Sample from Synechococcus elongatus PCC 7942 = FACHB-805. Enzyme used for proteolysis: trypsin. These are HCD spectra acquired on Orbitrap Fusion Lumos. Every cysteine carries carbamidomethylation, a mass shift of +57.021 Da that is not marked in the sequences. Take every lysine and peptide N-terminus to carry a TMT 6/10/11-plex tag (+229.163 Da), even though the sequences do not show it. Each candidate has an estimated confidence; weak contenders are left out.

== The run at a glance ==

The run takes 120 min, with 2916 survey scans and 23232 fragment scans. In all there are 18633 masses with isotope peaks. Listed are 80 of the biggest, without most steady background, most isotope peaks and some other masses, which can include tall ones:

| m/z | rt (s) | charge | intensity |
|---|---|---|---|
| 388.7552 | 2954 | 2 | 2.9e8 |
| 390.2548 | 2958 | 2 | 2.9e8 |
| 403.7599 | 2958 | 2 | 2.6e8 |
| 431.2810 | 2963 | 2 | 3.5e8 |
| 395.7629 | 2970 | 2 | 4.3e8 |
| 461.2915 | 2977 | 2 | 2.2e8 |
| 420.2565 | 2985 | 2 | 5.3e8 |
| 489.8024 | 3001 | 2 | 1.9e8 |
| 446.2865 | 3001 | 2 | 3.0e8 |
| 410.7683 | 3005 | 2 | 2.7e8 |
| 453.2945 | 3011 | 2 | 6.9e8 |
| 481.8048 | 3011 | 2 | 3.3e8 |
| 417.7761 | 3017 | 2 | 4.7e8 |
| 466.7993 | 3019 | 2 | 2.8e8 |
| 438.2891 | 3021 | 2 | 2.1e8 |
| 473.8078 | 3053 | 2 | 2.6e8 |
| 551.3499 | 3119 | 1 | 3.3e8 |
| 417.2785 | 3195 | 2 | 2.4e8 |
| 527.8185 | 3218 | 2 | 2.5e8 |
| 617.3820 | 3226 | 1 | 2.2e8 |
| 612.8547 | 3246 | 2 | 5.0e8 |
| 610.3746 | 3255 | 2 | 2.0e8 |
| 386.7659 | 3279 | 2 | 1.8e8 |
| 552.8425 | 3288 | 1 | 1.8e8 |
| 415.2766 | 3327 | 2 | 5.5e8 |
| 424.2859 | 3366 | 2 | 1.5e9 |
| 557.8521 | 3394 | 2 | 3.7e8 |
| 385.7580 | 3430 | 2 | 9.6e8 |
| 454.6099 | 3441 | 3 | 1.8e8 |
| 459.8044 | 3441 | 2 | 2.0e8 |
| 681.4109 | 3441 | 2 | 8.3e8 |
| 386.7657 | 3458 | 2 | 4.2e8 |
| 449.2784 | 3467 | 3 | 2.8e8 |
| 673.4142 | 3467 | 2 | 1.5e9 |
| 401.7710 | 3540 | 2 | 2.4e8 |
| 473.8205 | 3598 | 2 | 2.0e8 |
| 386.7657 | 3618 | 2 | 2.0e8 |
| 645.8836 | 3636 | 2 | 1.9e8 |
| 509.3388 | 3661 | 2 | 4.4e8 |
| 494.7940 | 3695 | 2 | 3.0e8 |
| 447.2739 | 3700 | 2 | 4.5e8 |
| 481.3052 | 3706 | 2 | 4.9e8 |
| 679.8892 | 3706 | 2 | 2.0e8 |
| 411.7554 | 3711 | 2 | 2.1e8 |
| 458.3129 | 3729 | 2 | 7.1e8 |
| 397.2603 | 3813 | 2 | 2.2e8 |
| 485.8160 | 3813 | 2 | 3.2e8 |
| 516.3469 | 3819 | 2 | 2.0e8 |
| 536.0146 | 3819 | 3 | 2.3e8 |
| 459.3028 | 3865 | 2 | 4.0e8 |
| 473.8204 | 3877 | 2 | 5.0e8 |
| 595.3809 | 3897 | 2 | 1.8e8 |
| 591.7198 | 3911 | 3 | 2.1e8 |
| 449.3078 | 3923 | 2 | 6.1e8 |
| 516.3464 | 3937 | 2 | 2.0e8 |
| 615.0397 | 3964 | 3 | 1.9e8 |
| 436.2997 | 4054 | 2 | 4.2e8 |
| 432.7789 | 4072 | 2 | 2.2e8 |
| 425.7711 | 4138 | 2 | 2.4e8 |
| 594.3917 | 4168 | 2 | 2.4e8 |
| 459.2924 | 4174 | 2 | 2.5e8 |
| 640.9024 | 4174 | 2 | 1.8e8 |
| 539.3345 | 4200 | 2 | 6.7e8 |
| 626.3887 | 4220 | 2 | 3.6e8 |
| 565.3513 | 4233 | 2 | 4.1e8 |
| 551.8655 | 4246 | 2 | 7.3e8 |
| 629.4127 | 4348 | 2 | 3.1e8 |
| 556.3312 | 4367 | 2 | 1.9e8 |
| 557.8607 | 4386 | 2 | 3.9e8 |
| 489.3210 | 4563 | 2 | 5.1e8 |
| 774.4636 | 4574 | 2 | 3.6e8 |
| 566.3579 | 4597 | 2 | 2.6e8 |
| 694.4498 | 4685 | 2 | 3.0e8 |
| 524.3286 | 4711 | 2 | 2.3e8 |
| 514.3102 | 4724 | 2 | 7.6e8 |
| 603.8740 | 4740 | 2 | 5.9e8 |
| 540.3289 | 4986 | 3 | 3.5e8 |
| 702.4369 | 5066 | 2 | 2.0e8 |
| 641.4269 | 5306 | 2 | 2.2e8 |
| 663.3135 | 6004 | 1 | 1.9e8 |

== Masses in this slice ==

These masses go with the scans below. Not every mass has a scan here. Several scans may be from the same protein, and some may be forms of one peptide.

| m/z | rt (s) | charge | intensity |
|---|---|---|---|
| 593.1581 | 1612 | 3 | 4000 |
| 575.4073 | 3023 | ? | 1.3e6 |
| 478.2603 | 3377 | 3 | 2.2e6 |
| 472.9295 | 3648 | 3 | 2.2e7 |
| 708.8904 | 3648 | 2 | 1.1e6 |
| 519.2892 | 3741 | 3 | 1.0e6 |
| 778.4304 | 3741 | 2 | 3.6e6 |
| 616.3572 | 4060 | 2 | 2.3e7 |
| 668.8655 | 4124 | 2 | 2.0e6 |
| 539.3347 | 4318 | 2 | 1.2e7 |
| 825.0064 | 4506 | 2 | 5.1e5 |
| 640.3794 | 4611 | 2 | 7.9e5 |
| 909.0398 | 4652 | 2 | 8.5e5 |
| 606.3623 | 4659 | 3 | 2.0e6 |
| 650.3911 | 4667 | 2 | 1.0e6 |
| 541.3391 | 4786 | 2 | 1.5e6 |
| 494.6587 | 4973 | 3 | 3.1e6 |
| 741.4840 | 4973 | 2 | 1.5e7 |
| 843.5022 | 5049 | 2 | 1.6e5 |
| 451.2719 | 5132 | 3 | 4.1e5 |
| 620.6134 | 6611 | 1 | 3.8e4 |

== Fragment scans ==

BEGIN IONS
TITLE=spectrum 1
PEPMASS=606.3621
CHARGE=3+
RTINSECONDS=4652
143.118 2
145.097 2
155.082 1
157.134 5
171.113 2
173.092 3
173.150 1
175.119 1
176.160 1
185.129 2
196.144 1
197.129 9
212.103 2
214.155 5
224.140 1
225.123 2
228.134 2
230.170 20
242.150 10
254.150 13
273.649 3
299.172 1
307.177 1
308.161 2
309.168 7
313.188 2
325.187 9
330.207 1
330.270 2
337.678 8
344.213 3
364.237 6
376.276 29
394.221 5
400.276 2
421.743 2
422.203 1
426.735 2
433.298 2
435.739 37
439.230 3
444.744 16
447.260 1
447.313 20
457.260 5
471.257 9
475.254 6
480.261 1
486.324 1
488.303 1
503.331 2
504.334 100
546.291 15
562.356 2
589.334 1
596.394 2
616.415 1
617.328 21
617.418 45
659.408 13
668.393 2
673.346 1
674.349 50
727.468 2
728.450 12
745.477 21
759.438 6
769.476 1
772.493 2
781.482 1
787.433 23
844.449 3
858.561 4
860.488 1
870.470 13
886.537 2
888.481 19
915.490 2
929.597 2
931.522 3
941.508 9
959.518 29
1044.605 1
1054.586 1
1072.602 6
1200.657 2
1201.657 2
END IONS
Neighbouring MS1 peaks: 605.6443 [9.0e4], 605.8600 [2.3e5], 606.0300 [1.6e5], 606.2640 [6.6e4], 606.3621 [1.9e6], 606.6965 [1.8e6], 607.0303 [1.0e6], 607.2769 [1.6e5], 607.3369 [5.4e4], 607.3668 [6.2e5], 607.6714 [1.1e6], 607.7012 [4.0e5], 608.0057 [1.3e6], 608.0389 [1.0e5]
Annotation: y1 +K 376.276, y2 +A 447.313, y3 +G 504.334, y4 +L 617.418, y5 +Q 745.477, y6 +I 858.561, y7 +A 929.597, b1 +N 344.213, b2 +M 475.254, b3 +A 546.291, b4 +A 617.328, b5 +G 674.349, b6 +L 787.433, b7 +T 888.481, b8 +A 959.518, b9 +I 1072.602, b10 +Q 1200.657, y3-H2O 486.324, y5-NH3 728.450, b7-H2O 870.470, b8-H2O 941.508, b9-H2O 1054.586, a2 447.260, a4 589.334, a6 759.438, a7 860.488, a8 931.522, a9 1044.605, internal-GL-CO 143.118, internal-TA-CO 145.097, internal-TA-H2O 155.082, internal-AI-CO 157.134, internal-GL 171.113, internal-TA 173.092, internal-AI 185.129, internal-IQ-CO 214.155, internal-IQ 242.150, internal-QLG 299.172, internal-AIQ 313.188, intact tag 230.170, b10 M+1 1201.657
Proposed sequence: NMAAGLTAIQLGAK (prob. 99%)

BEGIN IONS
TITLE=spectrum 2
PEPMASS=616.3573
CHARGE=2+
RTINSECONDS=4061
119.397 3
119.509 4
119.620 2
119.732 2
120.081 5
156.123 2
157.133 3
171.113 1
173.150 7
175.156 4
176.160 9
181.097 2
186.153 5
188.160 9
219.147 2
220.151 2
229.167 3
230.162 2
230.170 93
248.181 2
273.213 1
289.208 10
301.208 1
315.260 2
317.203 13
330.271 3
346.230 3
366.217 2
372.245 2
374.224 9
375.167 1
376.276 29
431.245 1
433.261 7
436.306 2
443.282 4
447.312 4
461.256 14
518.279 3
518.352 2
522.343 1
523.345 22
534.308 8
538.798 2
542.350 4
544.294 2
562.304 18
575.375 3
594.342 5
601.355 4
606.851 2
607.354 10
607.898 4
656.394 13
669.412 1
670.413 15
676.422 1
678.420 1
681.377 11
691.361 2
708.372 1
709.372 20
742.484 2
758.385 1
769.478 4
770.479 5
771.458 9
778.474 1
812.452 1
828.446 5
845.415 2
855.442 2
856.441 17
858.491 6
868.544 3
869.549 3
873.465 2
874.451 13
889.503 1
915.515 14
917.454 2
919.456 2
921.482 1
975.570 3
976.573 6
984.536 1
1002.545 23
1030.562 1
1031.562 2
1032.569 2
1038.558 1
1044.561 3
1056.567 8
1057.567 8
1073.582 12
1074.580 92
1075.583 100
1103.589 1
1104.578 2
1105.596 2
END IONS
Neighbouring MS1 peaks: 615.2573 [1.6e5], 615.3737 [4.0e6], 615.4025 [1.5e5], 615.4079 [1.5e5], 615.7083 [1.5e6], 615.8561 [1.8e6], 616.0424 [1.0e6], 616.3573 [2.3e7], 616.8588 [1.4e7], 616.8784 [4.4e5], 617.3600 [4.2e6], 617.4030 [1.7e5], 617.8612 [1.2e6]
Annotation: y1 +K 376.276, y2 +F 523.345, y3 +F 670.413, y4 +T 771.458, y5 +S 858.491, y6 +G 915.515, b1 +S 317.203, b2 +G 374.224, b3 +S 461.256, b4 +T 562.304, b5 +F 709.372, b6 +F 856.441, b4-H2O 544.294, b5-H2O 691.361, a1 289.208, a2 346.230, a3 433.261, a4 534.308, a5 681.377, a6 828.446, precursor-H2O^2+ 607.354, Imm-F 120.081, intact tag 230.170
Proposed sequence: SGSTFFK (prob. 99%)
Probable co-eluting peptide: AAAVNIVPTTTGAAK, 3+, precursor 615.04. Ions: b2 372.245, b3 443.282, y2 447.312, y3 518.352, b4 542.350, y4 575.375, b5 656.394, y5 676.422, b6 769.478, b7 868.544, y8 975.570

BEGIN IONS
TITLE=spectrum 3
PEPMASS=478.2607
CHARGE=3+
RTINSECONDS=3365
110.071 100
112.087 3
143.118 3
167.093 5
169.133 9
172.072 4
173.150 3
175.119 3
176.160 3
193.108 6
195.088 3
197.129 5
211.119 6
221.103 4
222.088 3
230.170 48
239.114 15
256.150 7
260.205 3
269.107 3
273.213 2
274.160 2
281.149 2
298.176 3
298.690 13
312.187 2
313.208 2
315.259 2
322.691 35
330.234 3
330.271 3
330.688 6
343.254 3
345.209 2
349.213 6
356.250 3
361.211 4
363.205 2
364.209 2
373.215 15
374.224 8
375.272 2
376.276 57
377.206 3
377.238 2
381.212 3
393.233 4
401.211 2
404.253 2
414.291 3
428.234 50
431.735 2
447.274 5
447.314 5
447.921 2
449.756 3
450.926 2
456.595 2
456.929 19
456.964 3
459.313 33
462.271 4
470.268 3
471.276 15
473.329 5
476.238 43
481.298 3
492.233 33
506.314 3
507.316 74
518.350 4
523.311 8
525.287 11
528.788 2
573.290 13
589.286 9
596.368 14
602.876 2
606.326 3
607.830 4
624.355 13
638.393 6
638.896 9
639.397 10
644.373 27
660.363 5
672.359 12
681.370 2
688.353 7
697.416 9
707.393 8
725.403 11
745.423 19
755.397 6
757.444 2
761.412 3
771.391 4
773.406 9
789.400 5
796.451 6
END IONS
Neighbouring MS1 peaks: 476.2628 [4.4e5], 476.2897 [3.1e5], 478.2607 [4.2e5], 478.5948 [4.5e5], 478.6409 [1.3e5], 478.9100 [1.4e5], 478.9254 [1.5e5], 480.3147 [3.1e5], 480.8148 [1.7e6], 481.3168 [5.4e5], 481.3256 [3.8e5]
Annotation: y1 +K 376.276, y2 +M 507.316, y3 +H 644.373, y3^2+ 322.691, y4 +T 745.423, y4^2+ 373.215, y6^2+ +PV 471.276, y7^2+ +D 528.788, b1 +M[+15.9949] 377.206, b2 +D 492.233, b3 +P 589.286, b4 +V 688.353, b5 +T 789.400, y4-H2O^2+ 364.209, y6-H2O^2+ 462.271, b2-CH4SO 428.234, b3-CH4SO 525.287, b4-CH4SO 624.355, b5-CH4SO 725.403, b5-H2O 771.391, a1 349.213, a4 660.363, a5 761.412, precursor-CH4SO^3+ 456.929, internal-PV-CO 169.133, internal-PV 197.129, internal-TH-CO 211.119, internal-TH-H2O 221.103, internal-TH 239.114, internal-HM 269.107, internal-PVT 298.176, Imm-H 110.071, intact tag 230.170
Proposed sequence: M[+15.9949]DPVTHMK (prob. 99%)

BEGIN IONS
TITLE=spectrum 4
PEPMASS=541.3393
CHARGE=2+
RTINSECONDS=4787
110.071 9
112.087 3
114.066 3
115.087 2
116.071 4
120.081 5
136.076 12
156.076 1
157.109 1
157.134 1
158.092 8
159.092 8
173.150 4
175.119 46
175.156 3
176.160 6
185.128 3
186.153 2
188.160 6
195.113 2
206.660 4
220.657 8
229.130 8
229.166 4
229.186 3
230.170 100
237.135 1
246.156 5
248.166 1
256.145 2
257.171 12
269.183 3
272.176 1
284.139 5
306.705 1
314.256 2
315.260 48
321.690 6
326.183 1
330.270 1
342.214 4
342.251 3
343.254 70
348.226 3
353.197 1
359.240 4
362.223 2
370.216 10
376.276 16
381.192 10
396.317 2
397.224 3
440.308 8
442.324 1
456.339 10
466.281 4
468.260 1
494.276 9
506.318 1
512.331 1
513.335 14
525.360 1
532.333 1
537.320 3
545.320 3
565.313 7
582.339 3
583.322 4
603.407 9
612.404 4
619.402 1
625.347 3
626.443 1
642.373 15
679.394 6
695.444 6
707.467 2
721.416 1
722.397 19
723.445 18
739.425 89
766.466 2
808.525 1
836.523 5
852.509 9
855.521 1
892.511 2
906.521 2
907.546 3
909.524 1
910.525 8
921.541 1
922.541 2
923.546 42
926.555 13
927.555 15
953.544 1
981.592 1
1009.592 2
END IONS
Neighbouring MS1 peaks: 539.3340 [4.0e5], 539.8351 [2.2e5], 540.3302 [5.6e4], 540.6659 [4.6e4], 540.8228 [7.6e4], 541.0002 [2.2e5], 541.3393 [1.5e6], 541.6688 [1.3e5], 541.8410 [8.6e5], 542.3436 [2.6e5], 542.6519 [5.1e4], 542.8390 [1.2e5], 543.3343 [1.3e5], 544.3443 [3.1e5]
Annotation: y1 +R 175.119, y2 +A 246.156, y3 +L 359.240, y4 +W 545.320, y5 +P 642.373, y5^2+ 321.690, y6 +P 739.425, y6^2+ 370.216, b1 +L 343.254, b2 +P 440.308, b4 +PW 723.445, b5 +L 836.523, y1-H2O 157.109, y1-NH3 158.092, y2-NH3 229.130, y3-NH3 342.214, y5-NH3 625.347, y6-NH3 722.397, a1 315.260, a4 695.444, a5 808.525, precursor-H2O^2+ 532.333, internal-LA-CO 157.134, internal-LA 185.128, internal-PP 195.113, internal-PW-CO 256.145, internal-PW 284.139, internal-PPW 381.192, internal-PWL 397.224, internal-PWLA 468.260, internal-PPWL 494.276, internal-PPWLA 565.313, Imm-R-NH3 112.087, Imm-W 159.092, intact tag 230.170
Proposed sequence: LPPWLAR (prob. 99%)
Probable co-eluting peptide: ILFYSGVVHK, 3+, precursor 541.00. Ions: y1 376.276, b2 456.339, y2 513.335, b3 603.407, y3 612.404, b4 766.466, y6 855.521, b6 910.525, b7 1009.592

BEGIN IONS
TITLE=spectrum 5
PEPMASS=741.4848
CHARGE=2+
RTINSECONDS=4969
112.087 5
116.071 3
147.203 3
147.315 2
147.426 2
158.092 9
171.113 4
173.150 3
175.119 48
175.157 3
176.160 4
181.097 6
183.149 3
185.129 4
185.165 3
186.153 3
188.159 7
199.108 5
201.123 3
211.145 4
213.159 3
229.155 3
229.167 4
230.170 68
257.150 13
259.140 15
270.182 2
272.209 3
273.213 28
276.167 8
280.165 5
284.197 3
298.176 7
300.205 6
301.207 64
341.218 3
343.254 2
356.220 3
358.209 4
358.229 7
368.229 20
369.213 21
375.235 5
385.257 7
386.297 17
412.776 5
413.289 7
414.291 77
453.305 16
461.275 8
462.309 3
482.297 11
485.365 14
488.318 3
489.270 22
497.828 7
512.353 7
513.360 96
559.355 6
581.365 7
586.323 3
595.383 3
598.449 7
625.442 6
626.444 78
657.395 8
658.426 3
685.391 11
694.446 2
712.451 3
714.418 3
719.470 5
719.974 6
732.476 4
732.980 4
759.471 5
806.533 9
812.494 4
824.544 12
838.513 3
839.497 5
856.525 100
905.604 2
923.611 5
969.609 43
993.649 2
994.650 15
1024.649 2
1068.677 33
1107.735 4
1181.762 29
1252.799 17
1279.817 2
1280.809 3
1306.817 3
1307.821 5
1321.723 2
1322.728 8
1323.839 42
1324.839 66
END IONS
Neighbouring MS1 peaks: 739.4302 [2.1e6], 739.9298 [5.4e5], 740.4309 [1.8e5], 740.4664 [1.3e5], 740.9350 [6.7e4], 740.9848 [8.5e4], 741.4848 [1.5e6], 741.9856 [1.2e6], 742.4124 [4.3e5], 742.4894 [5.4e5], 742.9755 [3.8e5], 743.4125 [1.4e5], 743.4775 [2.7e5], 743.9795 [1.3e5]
Annotation: y1 +R 175.119, y2 +T 276.167, y3 +V 375.235, y4 +I 488.318, y5 +A 559.355, y6 +V 658.426, y7 +T 759.471, y8 +P 856.525, y9 +I 969.609, y10 +V 1068.677, y11 +L 1181.762, b1 +A 301.207, b2 +L 414.291, b3 +V 513.360, b4 +I 626.444, b6 +PT 824.544, b7 +V 923.611, b8 +A 994.650, b9 +I 1107.735, y1-NH3 158.092, y2-NH3 259.140, y3-NH3 358.209, y8-H2O 838.513, y8-NH3 839.497, b6-H2O 806.533, b7-H2O 905.604, a1 273.213, a2 386.297, a3 485.365, a4 598.449, precursor-H2O^2+ 732.476, internal-VA 171.113, internal-PT-H2O 181.097, internal-IP-CO 183.149, internal-AI 185.129, internal-LV-CO 185.165, internal-PT 199.108, internal-TV 201.123, internal-IP 211.145, internal-LV 213.159, internal-PTV-H2O 280.165, internal-VAI 284.197, internal-PTV 298.176, internal-PTVA 369.213, internal-PTVAI 482.297, internal-PTVAIV 581.365, Imm-R-NH3 112.087, intact tag 230.170, precursor-H2O^2+ M+1 732.980
Proposed sequence: ALVIPTVAIVTR (prob. 99%)

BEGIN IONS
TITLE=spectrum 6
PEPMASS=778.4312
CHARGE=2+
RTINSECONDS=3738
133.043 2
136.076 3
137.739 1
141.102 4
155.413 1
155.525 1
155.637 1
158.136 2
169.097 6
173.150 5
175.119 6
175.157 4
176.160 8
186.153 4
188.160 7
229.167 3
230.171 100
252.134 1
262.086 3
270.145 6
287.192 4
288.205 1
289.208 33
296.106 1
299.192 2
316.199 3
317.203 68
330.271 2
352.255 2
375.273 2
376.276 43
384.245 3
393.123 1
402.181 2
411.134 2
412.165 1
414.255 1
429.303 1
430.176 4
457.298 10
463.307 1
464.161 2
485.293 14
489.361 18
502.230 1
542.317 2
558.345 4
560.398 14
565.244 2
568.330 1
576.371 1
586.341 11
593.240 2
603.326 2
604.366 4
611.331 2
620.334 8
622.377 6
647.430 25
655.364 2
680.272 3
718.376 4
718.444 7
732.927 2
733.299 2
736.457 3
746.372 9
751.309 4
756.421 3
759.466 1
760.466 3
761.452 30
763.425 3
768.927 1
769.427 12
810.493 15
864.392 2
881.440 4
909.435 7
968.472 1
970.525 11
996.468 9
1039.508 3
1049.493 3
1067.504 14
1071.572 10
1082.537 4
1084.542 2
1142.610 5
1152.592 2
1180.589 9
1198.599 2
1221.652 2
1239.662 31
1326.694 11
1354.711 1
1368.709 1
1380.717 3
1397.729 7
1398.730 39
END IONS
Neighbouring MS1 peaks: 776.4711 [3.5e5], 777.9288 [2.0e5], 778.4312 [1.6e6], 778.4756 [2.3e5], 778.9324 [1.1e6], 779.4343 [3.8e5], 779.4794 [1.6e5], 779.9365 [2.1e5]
Annotation: y1 +K 376.276, y2 +I 489.361, y3 +A 560.398, y4 +S 647.430, y5 +Y 810.493, y6 +C 970.525, y7 +T 1071.572, y8 +A 1142.610, y9 +P 1239.662, y9^2+ 620.334, b1 +S 317.203, b2 +P 414.255, b3 +A 485.293, b4 +T 586.341, b5 +C 746.372, b6 +Y 909.435, b7 +S 996.468, b8 +A 1067.504, b9 +I 1180.589, y9-H2O 1221.652, y9-H2O^2+ 611.331, b4-H2O 568.330, b8-H2O 1049.493, a1 289.208, a3 457.298, a4 558.345, a5 718.376, a6 881.440, a7 968.472, a8 1039.508, a9 1152.592, precursor-H2O^2+ 769.427, internal-PA-CO 141.102, internal-PA 169.097, internal-PAT-H2O 252.134, internal-TC 262.086, internal-PAT 270.145, internal-CYS-H2O 393.123, internal-CYS 411.134, internal-PATC 430.176, internal-PATCY 593.240, internal-PATCYS 680.272, Imm-C(cam) 133.043, Imm-Y 136.076, intact tag 230.171
Proposed sequence: SPATCYSAIK (prob. 99%)

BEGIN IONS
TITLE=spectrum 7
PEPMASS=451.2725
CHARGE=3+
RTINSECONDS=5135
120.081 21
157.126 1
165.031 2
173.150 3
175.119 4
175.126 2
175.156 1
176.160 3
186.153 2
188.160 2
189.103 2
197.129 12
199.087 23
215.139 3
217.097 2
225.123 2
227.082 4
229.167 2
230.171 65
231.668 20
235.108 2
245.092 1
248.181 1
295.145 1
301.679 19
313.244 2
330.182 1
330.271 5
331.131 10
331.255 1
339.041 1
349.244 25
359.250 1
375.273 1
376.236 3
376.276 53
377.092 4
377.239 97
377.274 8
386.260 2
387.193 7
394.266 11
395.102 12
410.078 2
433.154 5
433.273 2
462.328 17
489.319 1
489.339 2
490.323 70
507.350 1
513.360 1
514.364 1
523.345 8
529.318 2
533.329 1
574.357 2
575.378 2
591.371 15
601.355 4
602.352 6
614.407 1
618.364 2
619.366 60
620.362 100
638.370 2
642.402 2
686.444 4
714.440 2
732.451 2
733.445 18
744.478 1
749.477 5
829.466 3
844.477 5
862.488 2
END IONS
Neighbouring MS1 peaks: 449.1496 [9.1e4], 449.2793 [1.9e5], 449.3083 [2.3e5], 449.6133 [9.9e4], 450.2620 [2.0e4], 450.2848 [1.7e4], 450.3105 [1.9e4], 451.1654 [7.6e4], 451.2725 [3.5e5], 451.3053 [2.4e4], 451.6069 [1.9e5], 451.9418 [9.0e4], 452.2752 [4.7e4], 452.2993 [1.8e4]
Annotation: y1 +K 376.276, y3 +EP 602.352, y3^2+ 301.679, y1-NH3 359.250, b3-H2O 619.366, b4-CH4SO 686.444, b4-H2O 732.451, Imm-F 120.081, intact tag 230.171, y1 M+1 377.274
Proposed sequence: M[+15.9949]FLLEPK (prob. 35%); RQAGWFK as its M+1 isotope (prob. 25%)

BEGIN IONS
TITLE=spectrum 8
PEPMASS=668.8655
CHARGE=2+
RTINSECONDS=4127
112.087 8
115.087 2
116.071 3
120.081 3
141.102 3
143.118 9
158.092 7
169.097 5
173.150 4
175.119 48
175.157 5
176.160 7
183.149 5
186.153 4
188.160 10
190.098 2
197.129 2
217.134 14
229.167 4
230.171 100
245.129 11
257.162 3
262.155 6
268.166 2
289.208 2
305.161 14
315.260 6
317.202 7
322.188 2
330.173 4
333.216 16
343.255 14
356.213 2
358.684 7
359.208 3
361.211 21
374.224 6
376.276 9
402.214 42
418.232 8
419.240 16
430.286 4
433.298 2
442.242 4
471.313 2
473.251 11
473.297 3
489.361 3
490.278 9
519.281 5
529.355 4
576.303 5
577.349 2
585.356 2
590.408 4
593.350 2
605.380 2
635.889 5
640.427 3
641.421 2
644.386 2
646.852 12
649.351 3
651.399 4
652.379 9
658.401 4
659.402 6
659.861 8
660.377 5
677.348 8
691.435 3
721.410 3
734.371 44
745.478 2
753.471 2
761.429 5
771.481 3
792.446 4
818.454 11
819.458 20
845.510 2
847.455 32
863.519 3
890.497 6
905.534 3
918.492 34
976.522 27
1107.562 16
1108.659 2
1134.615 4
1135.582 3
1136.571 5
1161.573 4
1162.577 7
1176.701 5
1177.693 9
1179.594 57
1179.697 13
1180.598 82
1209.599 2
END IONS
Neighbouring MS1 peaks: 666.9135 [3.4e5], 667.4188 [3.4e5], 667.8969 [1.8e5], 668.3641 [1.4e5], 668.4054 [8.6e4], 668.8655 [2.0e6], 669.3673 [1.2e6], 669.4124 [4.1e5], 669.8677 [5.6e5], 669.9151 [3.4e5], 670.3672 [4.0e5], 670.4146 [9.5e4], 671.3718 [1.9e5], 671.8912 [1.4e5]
Annotation: y1 +R 175.119, y2 +F 322.188, y3 +P 419.240, y4 +A 490.278, y6 +GI 660.377, y7 +T 761.429, y8 +G 818.454, y10 +GT 976.522, b1 +M 361.211, b2 +G 418.232, b3 +T 519.281, b4 +G 576.303, b5 +T 677.348, b6 +G 734.371, b7 +I 847.455, b8 +A 918.492, y1-NH3 158.092, y2-NH3 305.161, y3-NH3 402.214, y4-NH3 473.251, a1 333.216, a5 649.351, a7 819.458, a8 890.497, precursor-H2O^2+ 659.861, Imm-R-NH3 112.087, Imm-F 120.081, intact tag 230.171
Proposed sequence: MGTGTGIAPFR (prob. 99%)

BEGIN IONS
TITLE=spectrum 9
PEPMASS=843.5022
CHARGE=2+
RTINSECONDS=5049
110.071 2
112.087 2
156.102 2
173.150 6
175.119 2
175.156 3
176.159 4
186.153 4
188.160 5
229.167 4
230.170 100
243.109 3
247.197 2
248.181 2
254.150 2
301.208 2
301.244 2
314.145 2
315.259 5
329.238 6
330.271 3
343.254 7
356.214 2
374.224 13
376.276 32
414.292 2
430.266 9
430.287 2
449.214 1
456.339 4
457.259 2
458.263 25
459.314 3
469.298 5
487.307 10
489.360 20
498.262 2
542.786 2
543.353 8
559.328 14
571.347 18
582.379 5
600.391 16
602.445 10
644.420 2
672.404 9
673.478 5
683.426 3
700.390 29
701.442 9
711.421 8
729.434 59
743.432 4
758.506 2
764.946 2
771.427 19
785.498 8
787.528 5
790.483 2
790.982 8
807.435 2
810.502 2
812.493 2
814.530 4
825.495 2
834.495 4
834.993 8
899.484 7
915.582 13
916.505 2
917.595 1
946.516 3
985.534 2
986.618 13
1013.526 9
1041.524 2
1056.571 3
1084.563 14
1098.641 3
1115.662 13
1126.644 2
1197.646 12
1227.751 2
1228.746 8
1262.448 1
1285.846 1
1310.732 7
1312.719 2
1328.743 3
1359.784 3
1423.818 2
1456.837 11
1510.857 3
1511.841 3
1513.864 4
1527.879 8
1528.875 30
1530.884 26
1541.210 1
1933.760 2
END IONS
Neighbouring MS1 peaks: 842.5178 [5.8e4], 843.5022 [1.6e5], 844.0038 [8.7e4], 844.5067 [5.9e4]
Annotation: y1 +K 376.276, y2 +L 489.360, y3 +L 602.445, y4 +A 673.478, y5 +N 787.528, y7 +AG 915.582, y8 +A 986.618, y9 +E 1115.662, y10 +L 1228.746, y11 +M 1359.784, b2 +PM 458.263, b3 +L 571.347, b4 +E 700.390, b5 +A 771.427, b7 +AG 899.484, b8 +N 1013.526, b9 +A 1084.563, b10 +L 1197.646, b11 +L 1310.732, y9-NH3 1098.641, a2 430.266, a3 543.353, a4 672.404, a5 743.432, a8 985.534, a9 1056.571, precursor-H2O^2+ 834.495, precursor-NH3^2+ 834.993, internal-AGN 243.109, internal-AAGN 314.145, intact tag 230.170
Proposed sequence: PMLEAAGNALLK (prob. 99%)

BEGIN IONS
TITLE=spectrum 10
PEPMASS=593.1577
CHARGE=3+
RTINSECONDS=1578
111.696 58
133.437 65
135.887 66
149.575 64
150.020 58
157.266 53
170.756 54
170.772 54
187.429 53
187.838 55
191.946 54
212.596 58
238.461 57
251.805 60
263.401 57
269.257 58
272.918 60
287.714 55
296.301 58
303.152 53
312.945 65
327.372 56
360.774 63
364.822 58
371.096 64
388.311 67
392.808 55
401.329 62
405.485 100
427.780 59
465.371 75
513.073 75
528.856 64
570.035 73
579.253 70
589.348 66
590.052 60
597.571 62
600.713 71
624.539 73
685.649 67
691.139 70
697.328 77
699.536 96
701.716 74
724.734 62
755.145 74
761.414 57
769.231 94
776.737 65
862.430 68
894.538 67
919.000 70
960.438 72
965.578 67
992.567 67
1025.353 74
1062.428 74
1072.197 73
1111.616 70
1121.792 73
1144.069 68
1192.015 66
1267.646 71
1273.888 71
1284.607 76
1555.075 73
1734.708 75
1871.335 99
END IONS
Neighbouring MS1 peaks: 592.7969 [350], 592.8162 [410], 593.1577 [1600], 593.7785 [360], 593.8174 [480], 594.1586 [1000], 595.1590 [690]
Annotation: none
Proposed sequence: unidentified

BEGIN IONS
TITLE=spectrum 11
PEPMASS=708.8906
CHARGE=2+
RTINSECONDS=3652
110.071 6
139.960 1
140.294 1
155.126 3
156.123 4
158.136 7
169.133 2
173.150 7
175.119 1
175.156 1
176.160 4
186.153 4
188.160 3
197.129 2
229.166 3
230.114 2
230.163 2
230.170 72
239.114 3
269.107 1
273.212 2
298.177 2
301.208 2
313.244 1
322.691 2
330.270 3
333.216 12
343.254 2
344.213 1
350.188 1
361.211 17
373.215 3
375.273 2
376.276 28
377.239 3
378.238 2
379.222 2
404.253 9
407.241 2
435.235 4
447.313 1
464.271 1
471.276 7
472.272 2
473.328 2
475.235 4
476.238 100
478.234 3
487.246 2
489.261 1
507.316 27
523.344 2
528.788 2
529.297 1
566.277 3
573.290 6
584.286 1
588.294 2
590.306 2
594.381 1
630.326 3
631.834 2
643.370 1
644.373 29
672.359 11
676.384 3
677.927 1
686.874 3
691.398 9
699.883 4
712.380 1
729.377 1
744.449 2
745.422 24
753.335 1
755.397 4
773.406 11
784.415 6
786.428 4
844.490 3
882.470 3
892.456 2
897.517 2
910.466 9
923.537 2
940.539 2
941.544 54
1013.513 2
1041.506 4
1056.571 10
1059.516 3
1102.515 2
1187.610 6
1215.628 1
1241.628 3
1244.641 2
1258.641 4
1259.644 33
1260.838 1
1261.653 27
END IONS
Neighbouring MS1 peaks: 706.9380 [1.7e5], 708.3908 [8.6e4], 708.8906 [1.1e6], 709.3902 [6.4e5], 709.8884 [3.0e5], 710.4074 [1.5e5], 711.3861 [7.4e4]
Compared with scan 3, the neutral mass is about 15.99 Da lighter. Recurring here: that scan's y1, y2, y3, y4, y4^2+, y6^2+ and y7^2+. Moved by the same mass: that scan's b1 to 361.211, b2 to 476.238, b3 to 573.290, b4 to 672.359, b5 to 773.406.
Annotation: y1 +K 376.276, y2 +M 507.316, y3 +H 644.373, y4 +T 745.422, y4^2+ 373.215, y5 +V 844.490, y6 +P 941.544, y6^2+ 471.276, y7 +D 1056.571, y7^2+ 528.788, b1 +M 361.211, b2 +D 476.238, b3 +P 573.290, b4 +V 672.359, b5 +T 773.406, b6 +H 910.466, b7 +M 1041.506, y6-H2O 923.537, b5-H2O 755.397, b6-H2O 892.456, a1 333.216, a6 882.470, a7 1013.513, precursor-H2O^2+ 699.883, internal-PV-CO 169.133, internal-PV 197.129, internal-TH 239.114, internal-HM 269.107, internal-PVT 298.177, internal-PVTH 435.235, internal-PVTHM 566.277, Imm-H 110.071, intact tag 230.170, y7^2+ M+1 529.297
Proposed sequence: MDPVTHMK (prob. 99%)

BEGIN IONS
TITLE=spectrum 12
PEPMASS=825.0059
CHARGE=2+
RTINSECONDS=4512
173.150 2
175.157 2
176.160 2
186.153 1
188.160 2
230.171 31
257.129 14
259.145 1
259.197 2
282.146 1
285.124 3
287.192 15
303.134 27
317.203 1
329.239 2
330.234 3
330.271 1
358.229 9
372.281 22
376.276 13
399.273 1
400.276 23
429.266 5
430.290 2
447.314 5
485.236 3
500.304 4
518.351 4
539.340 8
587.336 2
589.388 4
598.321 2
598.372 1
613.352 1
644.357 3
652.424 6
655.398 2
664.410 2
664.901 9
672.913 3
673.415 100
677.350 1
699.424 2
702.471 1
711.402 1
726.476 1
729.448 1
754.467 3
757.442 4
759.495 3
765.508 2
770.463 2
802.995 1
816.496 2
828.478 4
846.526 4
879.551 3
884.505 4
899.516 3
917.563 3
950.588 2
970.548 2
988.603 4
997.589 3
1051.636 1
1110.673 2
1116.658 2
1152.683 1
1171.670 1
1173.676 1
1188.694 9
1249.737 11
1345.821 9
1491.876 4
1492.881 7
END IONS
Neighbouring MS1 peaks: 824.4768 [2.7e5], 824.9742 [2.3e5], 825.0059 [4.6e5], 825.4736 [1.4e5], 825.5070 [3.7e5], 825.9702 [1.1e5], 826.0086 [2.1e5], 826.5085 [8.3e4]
Annotation: y1 +K 376.276, y2 +Y 539.340, y3 +L 652.424, y4 +I 765.508, y5 +N 879.551, y6 +A 950.588, y7 +T 1051.636, y8 +T 1152.683, y9 +P 1249.737, b1 +G 287.192, b2 +I 400.276, b4 +PT 598.372, b5 +T 699.424, b6 +A 770.463, b7 +N 884.505, b8 +I 997.589, b9 +L 1110.673, y10-H2O^2+ 672.913, a1 259.197, a2 372.281, precursor-NH3^2+ 816.496, internal-PTTAN 485.236, internal-PTTANI 598.321, intact tag 230.171
Proposed sequence: GIPTTANILYK (prob. 99%)

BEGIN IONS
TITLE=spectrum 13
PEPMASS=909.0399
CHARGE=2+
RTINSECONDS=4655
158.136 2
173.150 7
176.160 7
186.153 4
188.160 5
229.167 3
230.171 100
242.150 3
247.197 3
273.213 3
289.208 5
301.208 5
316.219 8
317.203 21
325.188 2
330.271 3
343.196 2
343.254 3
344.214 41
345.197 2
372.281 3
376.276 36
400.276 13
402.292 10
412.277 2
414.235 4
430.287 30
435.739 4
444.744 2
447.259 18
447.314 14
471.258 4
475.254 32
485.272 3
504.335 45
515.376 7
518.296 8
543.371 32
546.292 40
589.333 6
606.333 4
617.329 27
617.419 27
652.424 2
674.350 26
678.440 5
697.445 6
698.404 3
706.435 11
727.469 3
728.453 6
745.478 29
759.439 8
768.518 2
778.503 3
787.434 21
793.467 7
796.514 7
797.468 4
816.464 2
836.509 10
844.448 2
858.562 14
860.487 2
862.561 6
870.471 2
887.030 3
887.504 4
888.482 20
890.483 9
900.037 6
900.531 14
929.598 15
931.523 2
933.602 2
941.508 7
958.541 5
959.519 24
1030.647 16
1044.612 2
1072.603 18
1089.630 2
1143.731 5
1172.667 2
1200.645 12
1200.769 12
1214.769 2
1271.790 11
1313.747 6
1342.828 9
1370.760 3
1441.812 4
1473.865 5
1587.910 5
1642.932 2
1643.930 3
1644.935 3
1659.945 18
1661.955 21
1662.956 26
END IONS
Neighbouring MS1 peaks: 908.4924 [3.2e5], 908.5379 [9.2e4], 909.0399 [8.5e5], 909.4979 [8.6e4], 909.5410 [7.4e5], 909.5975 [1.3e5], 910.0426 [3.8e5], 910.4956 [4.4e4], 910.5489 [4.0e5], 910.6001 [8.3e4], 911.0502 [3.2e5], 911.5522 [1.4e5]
The same neutral mass as scan 1, at another charge and at about the same time. The peaks in common include that scan's b9, y1, y2, y3, y4, y5, y6 and y7.
Annotation: y1 +K 376.276, y2 +A 447.314, y3 +G 504.335, y4 +L 617.419, y5 +Q 745.478, y6 +I 858.562, y7 +A 929.598, y8 +T 1030.647, y9 +L 1143.731, y11 +AG 1271.790, y12 +A 1342.828, y13 +M 1473.865, b1 +N 344.214, b2 +M 475.254, b3 +A 546.292, b4 +A 617.329, b5 +G 674.350, b6 +L 787.434, b7 +T 888.482, b8 +A 959.519, b9 +I 1072.603, b11 +QL 1313.747, b12 +G 1370.760, b13 +A 1441.812, y2-NH3 430.287, y5-NH3 728.453, b7-H2O 870.471, b8-H2O 941.508, a1 316.219, a2 447.259, a3 518.296, a4 589.333, a6 759.439, a7 860.487, a8 931.523, a9 1044.612, precursor-H2O^2+ 900.037, precursor-NH3^2+ 900.531, internal-IQ 242.150, internal-AGLT 343.196, internal-TAIQ 414.235, intact tag 230.171
Proposed sequence: NMAAGLTAIQLGAK (prob. 99%)

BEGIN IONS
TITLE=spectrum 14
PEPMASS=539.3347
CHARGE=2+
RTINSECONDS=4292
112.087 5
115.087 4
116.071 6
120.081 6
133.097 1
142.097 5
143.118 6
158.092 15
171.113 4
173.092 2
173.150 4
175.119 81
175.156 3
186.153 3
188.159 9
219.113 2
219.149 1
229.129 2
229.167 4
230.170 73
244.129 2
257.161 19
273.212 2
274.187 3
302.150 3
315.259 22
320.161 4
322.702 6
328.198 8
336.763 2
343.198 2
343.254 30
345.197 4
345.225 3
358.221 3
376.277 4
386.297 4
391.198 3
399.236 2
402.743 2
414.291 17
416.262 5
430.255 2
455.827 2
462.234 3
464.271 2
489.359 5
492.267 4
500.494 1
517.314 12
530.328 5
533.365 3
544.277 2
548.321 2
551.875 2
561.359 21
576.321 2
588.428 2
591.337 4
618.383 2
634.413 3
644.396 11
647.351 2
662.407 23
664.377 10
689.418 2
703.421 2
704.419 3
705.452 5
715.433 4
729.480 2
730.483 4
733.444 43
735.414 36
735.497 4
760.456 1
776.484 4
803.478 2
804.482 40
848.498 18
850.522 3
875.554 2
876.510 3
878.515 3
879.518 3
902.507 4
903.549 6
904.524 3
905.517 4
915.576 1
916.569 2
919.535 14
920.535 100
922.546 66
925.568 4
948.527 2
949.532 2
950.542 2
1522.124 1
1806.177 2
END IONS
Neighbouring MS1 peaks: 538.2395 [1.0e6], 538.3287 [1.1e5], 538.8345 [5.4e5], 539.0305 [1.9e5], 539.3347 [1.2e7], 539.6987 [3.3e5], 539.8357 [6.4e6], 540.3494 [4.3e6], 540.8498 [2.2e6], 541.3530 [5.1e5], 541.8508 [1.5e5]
Annotation: y1 +R 175.119, y2 +V 274.187, y3 +A 345.225, y4 +A 416.262, y5 +T 517.314, y6 +F 664.377, y7 +A 735.414, b1 +L 343.254, b2 +A 414.291, b3 +F 561.359, b4 +T 662.407, b5 +A 733.444, b6 +A 804.482, b7 +V 903.549, y1-NH3 158.092, y2-NH3 257.161, y3-NH3 328.198, y4-NH3 399.236, y6-NH3 647.351, b4-H2O 644.396, b5-H2O 715.433, a1 315.259, a2 386.297, a3 533.365, a4 634.413, a5 705.452, a6 776.484, a7 875.554, precursor-H2O^2+ 530.328, internal-AV-CO 143.118, internal-AV 171.113, internal-TA 173.092, internal-AF 219.113, internal-TAA 244.129, internal-AFT-H2O 302.150, internal-AFT 320.161, internal-TAAV 343.198, internal-AFTA 391.198, Imm-R-NH3 112.087, Imm-F 120.081, intact tag 230.170
Proposed sequence: LAFTAAVR (prob. 99%)

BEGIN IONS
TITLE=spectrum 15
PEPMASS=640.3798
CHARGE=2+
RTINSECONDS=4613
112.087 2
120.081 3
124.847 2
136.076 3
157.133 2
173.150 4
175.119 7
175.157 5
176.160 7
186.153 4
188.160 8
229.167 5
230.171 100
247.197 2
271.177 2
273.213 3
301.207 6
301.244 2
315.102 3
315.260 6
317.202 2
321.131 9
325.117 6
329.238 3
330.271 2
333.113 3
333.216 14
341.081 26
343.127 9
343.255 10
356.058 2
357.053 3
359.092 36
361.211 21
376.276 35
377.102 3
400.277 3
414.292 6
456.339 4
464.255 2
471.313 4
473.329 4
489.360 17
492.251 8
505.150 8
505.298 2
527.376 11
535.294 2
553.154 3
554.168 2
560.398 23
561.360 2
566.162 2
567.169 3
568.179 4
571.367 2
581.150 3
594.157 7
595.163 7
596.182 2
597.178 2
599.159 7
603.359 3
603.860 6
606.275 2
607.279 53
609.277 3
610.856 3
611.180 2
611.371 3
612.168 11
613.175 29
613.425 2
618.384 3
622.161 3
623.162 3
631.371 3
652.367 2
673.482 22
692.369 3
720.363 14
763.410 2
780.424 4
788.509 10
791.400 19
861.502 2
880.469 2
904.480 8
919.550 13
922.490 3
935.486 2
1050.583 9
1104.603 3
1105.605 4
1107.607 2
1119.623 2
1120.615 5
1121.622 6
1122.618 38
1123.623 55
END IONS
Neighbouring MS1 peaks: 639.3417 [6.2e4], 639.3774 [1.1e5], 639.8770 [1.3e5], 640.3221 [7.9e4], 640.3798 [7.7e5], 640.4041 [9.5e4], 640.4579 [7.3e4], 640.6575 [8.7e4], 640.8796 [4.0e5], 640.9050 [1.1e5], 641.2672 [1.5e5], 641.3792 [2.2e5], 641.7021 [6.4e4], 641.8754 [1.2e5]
Annotation: y1 +K 376.276, y2 +L 489.360, y3 +A 560.398, y4 +I 673.482, y5 +D 788.509, y6 +M 919.550, b1 +M 361.211, b2 +M 492.251, b3 +D 607.279, b4 +I 720.363, b5 +A 791.400, b6 +L 904.480, a1 333.216, a2 464.255, a4 692.369, a5 763.410, precursor-H2O^2+ 631.371, intact tag 230.171
Proposed sequence: MMDIALK (prob. 99%)

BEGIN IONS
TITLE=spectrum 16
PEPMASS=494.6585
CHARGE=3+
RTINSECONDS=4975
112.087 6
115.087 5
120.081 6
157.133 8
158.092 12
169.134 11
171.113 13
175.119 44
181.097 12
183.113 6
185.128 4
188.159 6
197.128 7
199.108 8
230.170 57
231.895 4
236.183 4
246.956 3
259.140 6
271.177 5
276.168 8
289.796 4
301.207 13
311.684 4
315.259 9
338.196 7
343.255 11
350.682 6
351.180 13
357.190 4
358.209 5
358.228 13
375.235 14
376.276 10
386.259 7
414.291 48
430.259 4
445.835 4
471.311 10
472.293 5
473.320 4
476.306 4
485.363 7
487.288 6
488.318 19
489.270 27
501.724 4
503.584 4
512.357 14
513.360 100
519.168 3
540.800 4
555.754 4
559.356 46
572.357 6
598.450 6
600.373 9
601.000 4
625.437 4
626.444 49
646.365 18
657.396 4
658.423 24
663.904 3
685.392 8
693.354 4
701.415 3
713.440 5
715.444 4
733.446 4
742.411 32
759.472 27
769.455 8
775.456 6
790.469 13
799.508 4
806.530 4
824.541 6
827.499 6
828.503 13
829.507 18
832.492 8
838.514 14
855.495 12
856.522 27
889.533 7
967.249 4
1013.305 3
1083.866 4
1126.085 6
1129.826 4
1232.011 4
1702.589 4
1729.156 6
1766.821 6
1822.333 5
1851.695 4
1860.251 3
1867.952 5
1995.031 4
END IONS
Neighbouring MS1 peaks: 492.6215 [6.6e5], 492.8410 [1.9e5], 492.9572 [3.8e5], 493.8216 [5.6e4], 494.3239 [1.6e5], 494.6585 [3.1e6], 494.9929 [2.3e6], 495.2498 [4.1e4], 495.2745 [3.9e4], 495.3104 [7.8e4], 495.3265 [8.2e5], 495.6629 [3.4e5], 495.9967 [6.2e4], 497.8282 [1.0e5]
The same neutral mass as scan 5, in a different charge state and at about the same time. The peaks in common include that scan's y1, y2, y3, y4, y5, y6, y7 and y8.
Annotation: y1 +R 175.119, y2 +T 276.168, y3 +V 375.235, y4 +I 488.318, y5 +A 559.356, y6 +V 658.423, y7 +T 759.472, y8 +P 856.522, b1 +A 301.207, b2 +L 414.291, b3 +V 513.360, b4 +I 626.444, b6 +PT 824.541, y1-NH3 158.092, y2-NH3 259.140, y3-NH3 358.209, y5-H2O^2+ 271.177, y8-H2O 838.514, y9-H2O^2+ 476.306, b6-H2O 806.530, a3 485.363, a4 598.450, internal-AI-CO 157.133, internal-VA 171.113, internal-PT-H2O 181.097, internal-AI 185.128, internal-PT 199.108, Imm-R-NH3 112.087, intact tag 230.170
Proposed sequence: ALVIPTVAIVTR (prob. 99%)

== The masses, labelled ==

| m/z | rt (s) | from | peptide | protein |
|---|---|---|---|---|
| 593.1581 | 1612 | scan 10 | unlabelled | - |
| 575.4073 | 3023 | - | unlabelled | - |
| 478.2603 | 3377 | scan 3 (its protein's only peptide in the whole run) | M[+15.9949]DPVTHMK | rpiA (rests on one peptide) |
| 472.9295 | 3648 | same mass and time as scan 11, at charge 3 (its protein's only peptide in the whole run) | MDPVTHMK | rpiA (rests on one peptide) |
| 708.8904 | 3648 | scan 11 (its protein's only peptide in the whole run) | MDPVTHMK | rpiA (rests on one peptide) |
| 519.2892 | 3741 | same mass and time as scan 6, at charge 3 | SPATCYSAIK | cbbA |
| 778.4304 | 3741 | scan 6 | SPATCYSAIK | cbbA |
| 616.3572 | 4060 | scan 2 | SGSTFFK | Ferredoxin--NADP reductase (Q31PL1) |
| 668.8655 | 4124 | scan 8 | MGTGTGIAPFR | Ferredoxin--NADP reductase (Q31PL1) |
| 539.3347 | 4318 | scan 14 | LAFTAAVR | cbbA |
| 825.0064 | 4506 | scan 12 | GIPTTANILYK | Ferredoxin--NADP reductase (Q31PL1) |
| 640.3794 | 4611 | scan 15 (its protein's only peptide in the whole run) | MMDIALK | ccmP (rests on one peptide) |
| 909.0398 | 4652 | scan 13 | NMAAGLTAIQLGAK | 3-oxoacyl-[acyl-carrier-protein] synthase 2 (Q31QV0) |
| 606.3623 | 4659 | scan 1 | NMAAGLTAIQLGAK | 3-oxoacyl-[acyl-carrier-protein] synthase 2 (Q31QV0) |
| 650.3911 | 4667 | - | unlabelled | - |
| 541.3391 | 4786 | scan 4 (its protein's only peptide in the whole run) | LPPWLAR | Cbb3-type cytochrome oxidase subunit 1-like (Q31RT5) (rests on one peptide) |
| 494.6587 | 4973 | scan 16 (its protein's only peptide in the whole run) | ALVIPTVAIVTR | Secretion protein HlyD (Q31QT4) (rests on one peptide) |
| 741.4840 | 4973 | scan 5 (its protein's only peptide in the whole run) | ALVIPTVAIVTR | Secretion protein HlyD (Q31QT4) (rests on one peptide) |
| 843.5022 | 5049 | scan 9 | PMLEAAGNALLK | DUF1997 domain-containing protein (Q31PV9) |
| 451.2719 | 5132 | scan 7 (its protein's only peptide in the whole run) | M[+15.9949]FLLEPK (only a guess) | Methyltransferase domain-containing protein (Q31P97), if the peptide is right (rests on one peptide) |
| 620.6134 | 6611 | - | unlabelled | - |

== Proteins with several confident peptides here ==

- Scans 2, 8 and 12: 3 peptides of Ferredoxin--NADP reductase (Synpcc7942_0978, Q31PL1). These scans cover residues 42-48, 253-263 and 292-302 of its 403 residues.
- Scans 6 and 14: 2 peptides of Fructose-1,6-bisphosphate aldolase (cbbA, Q8VW88). These scans cover residues 87-96 and 282-289 of its 357 residues.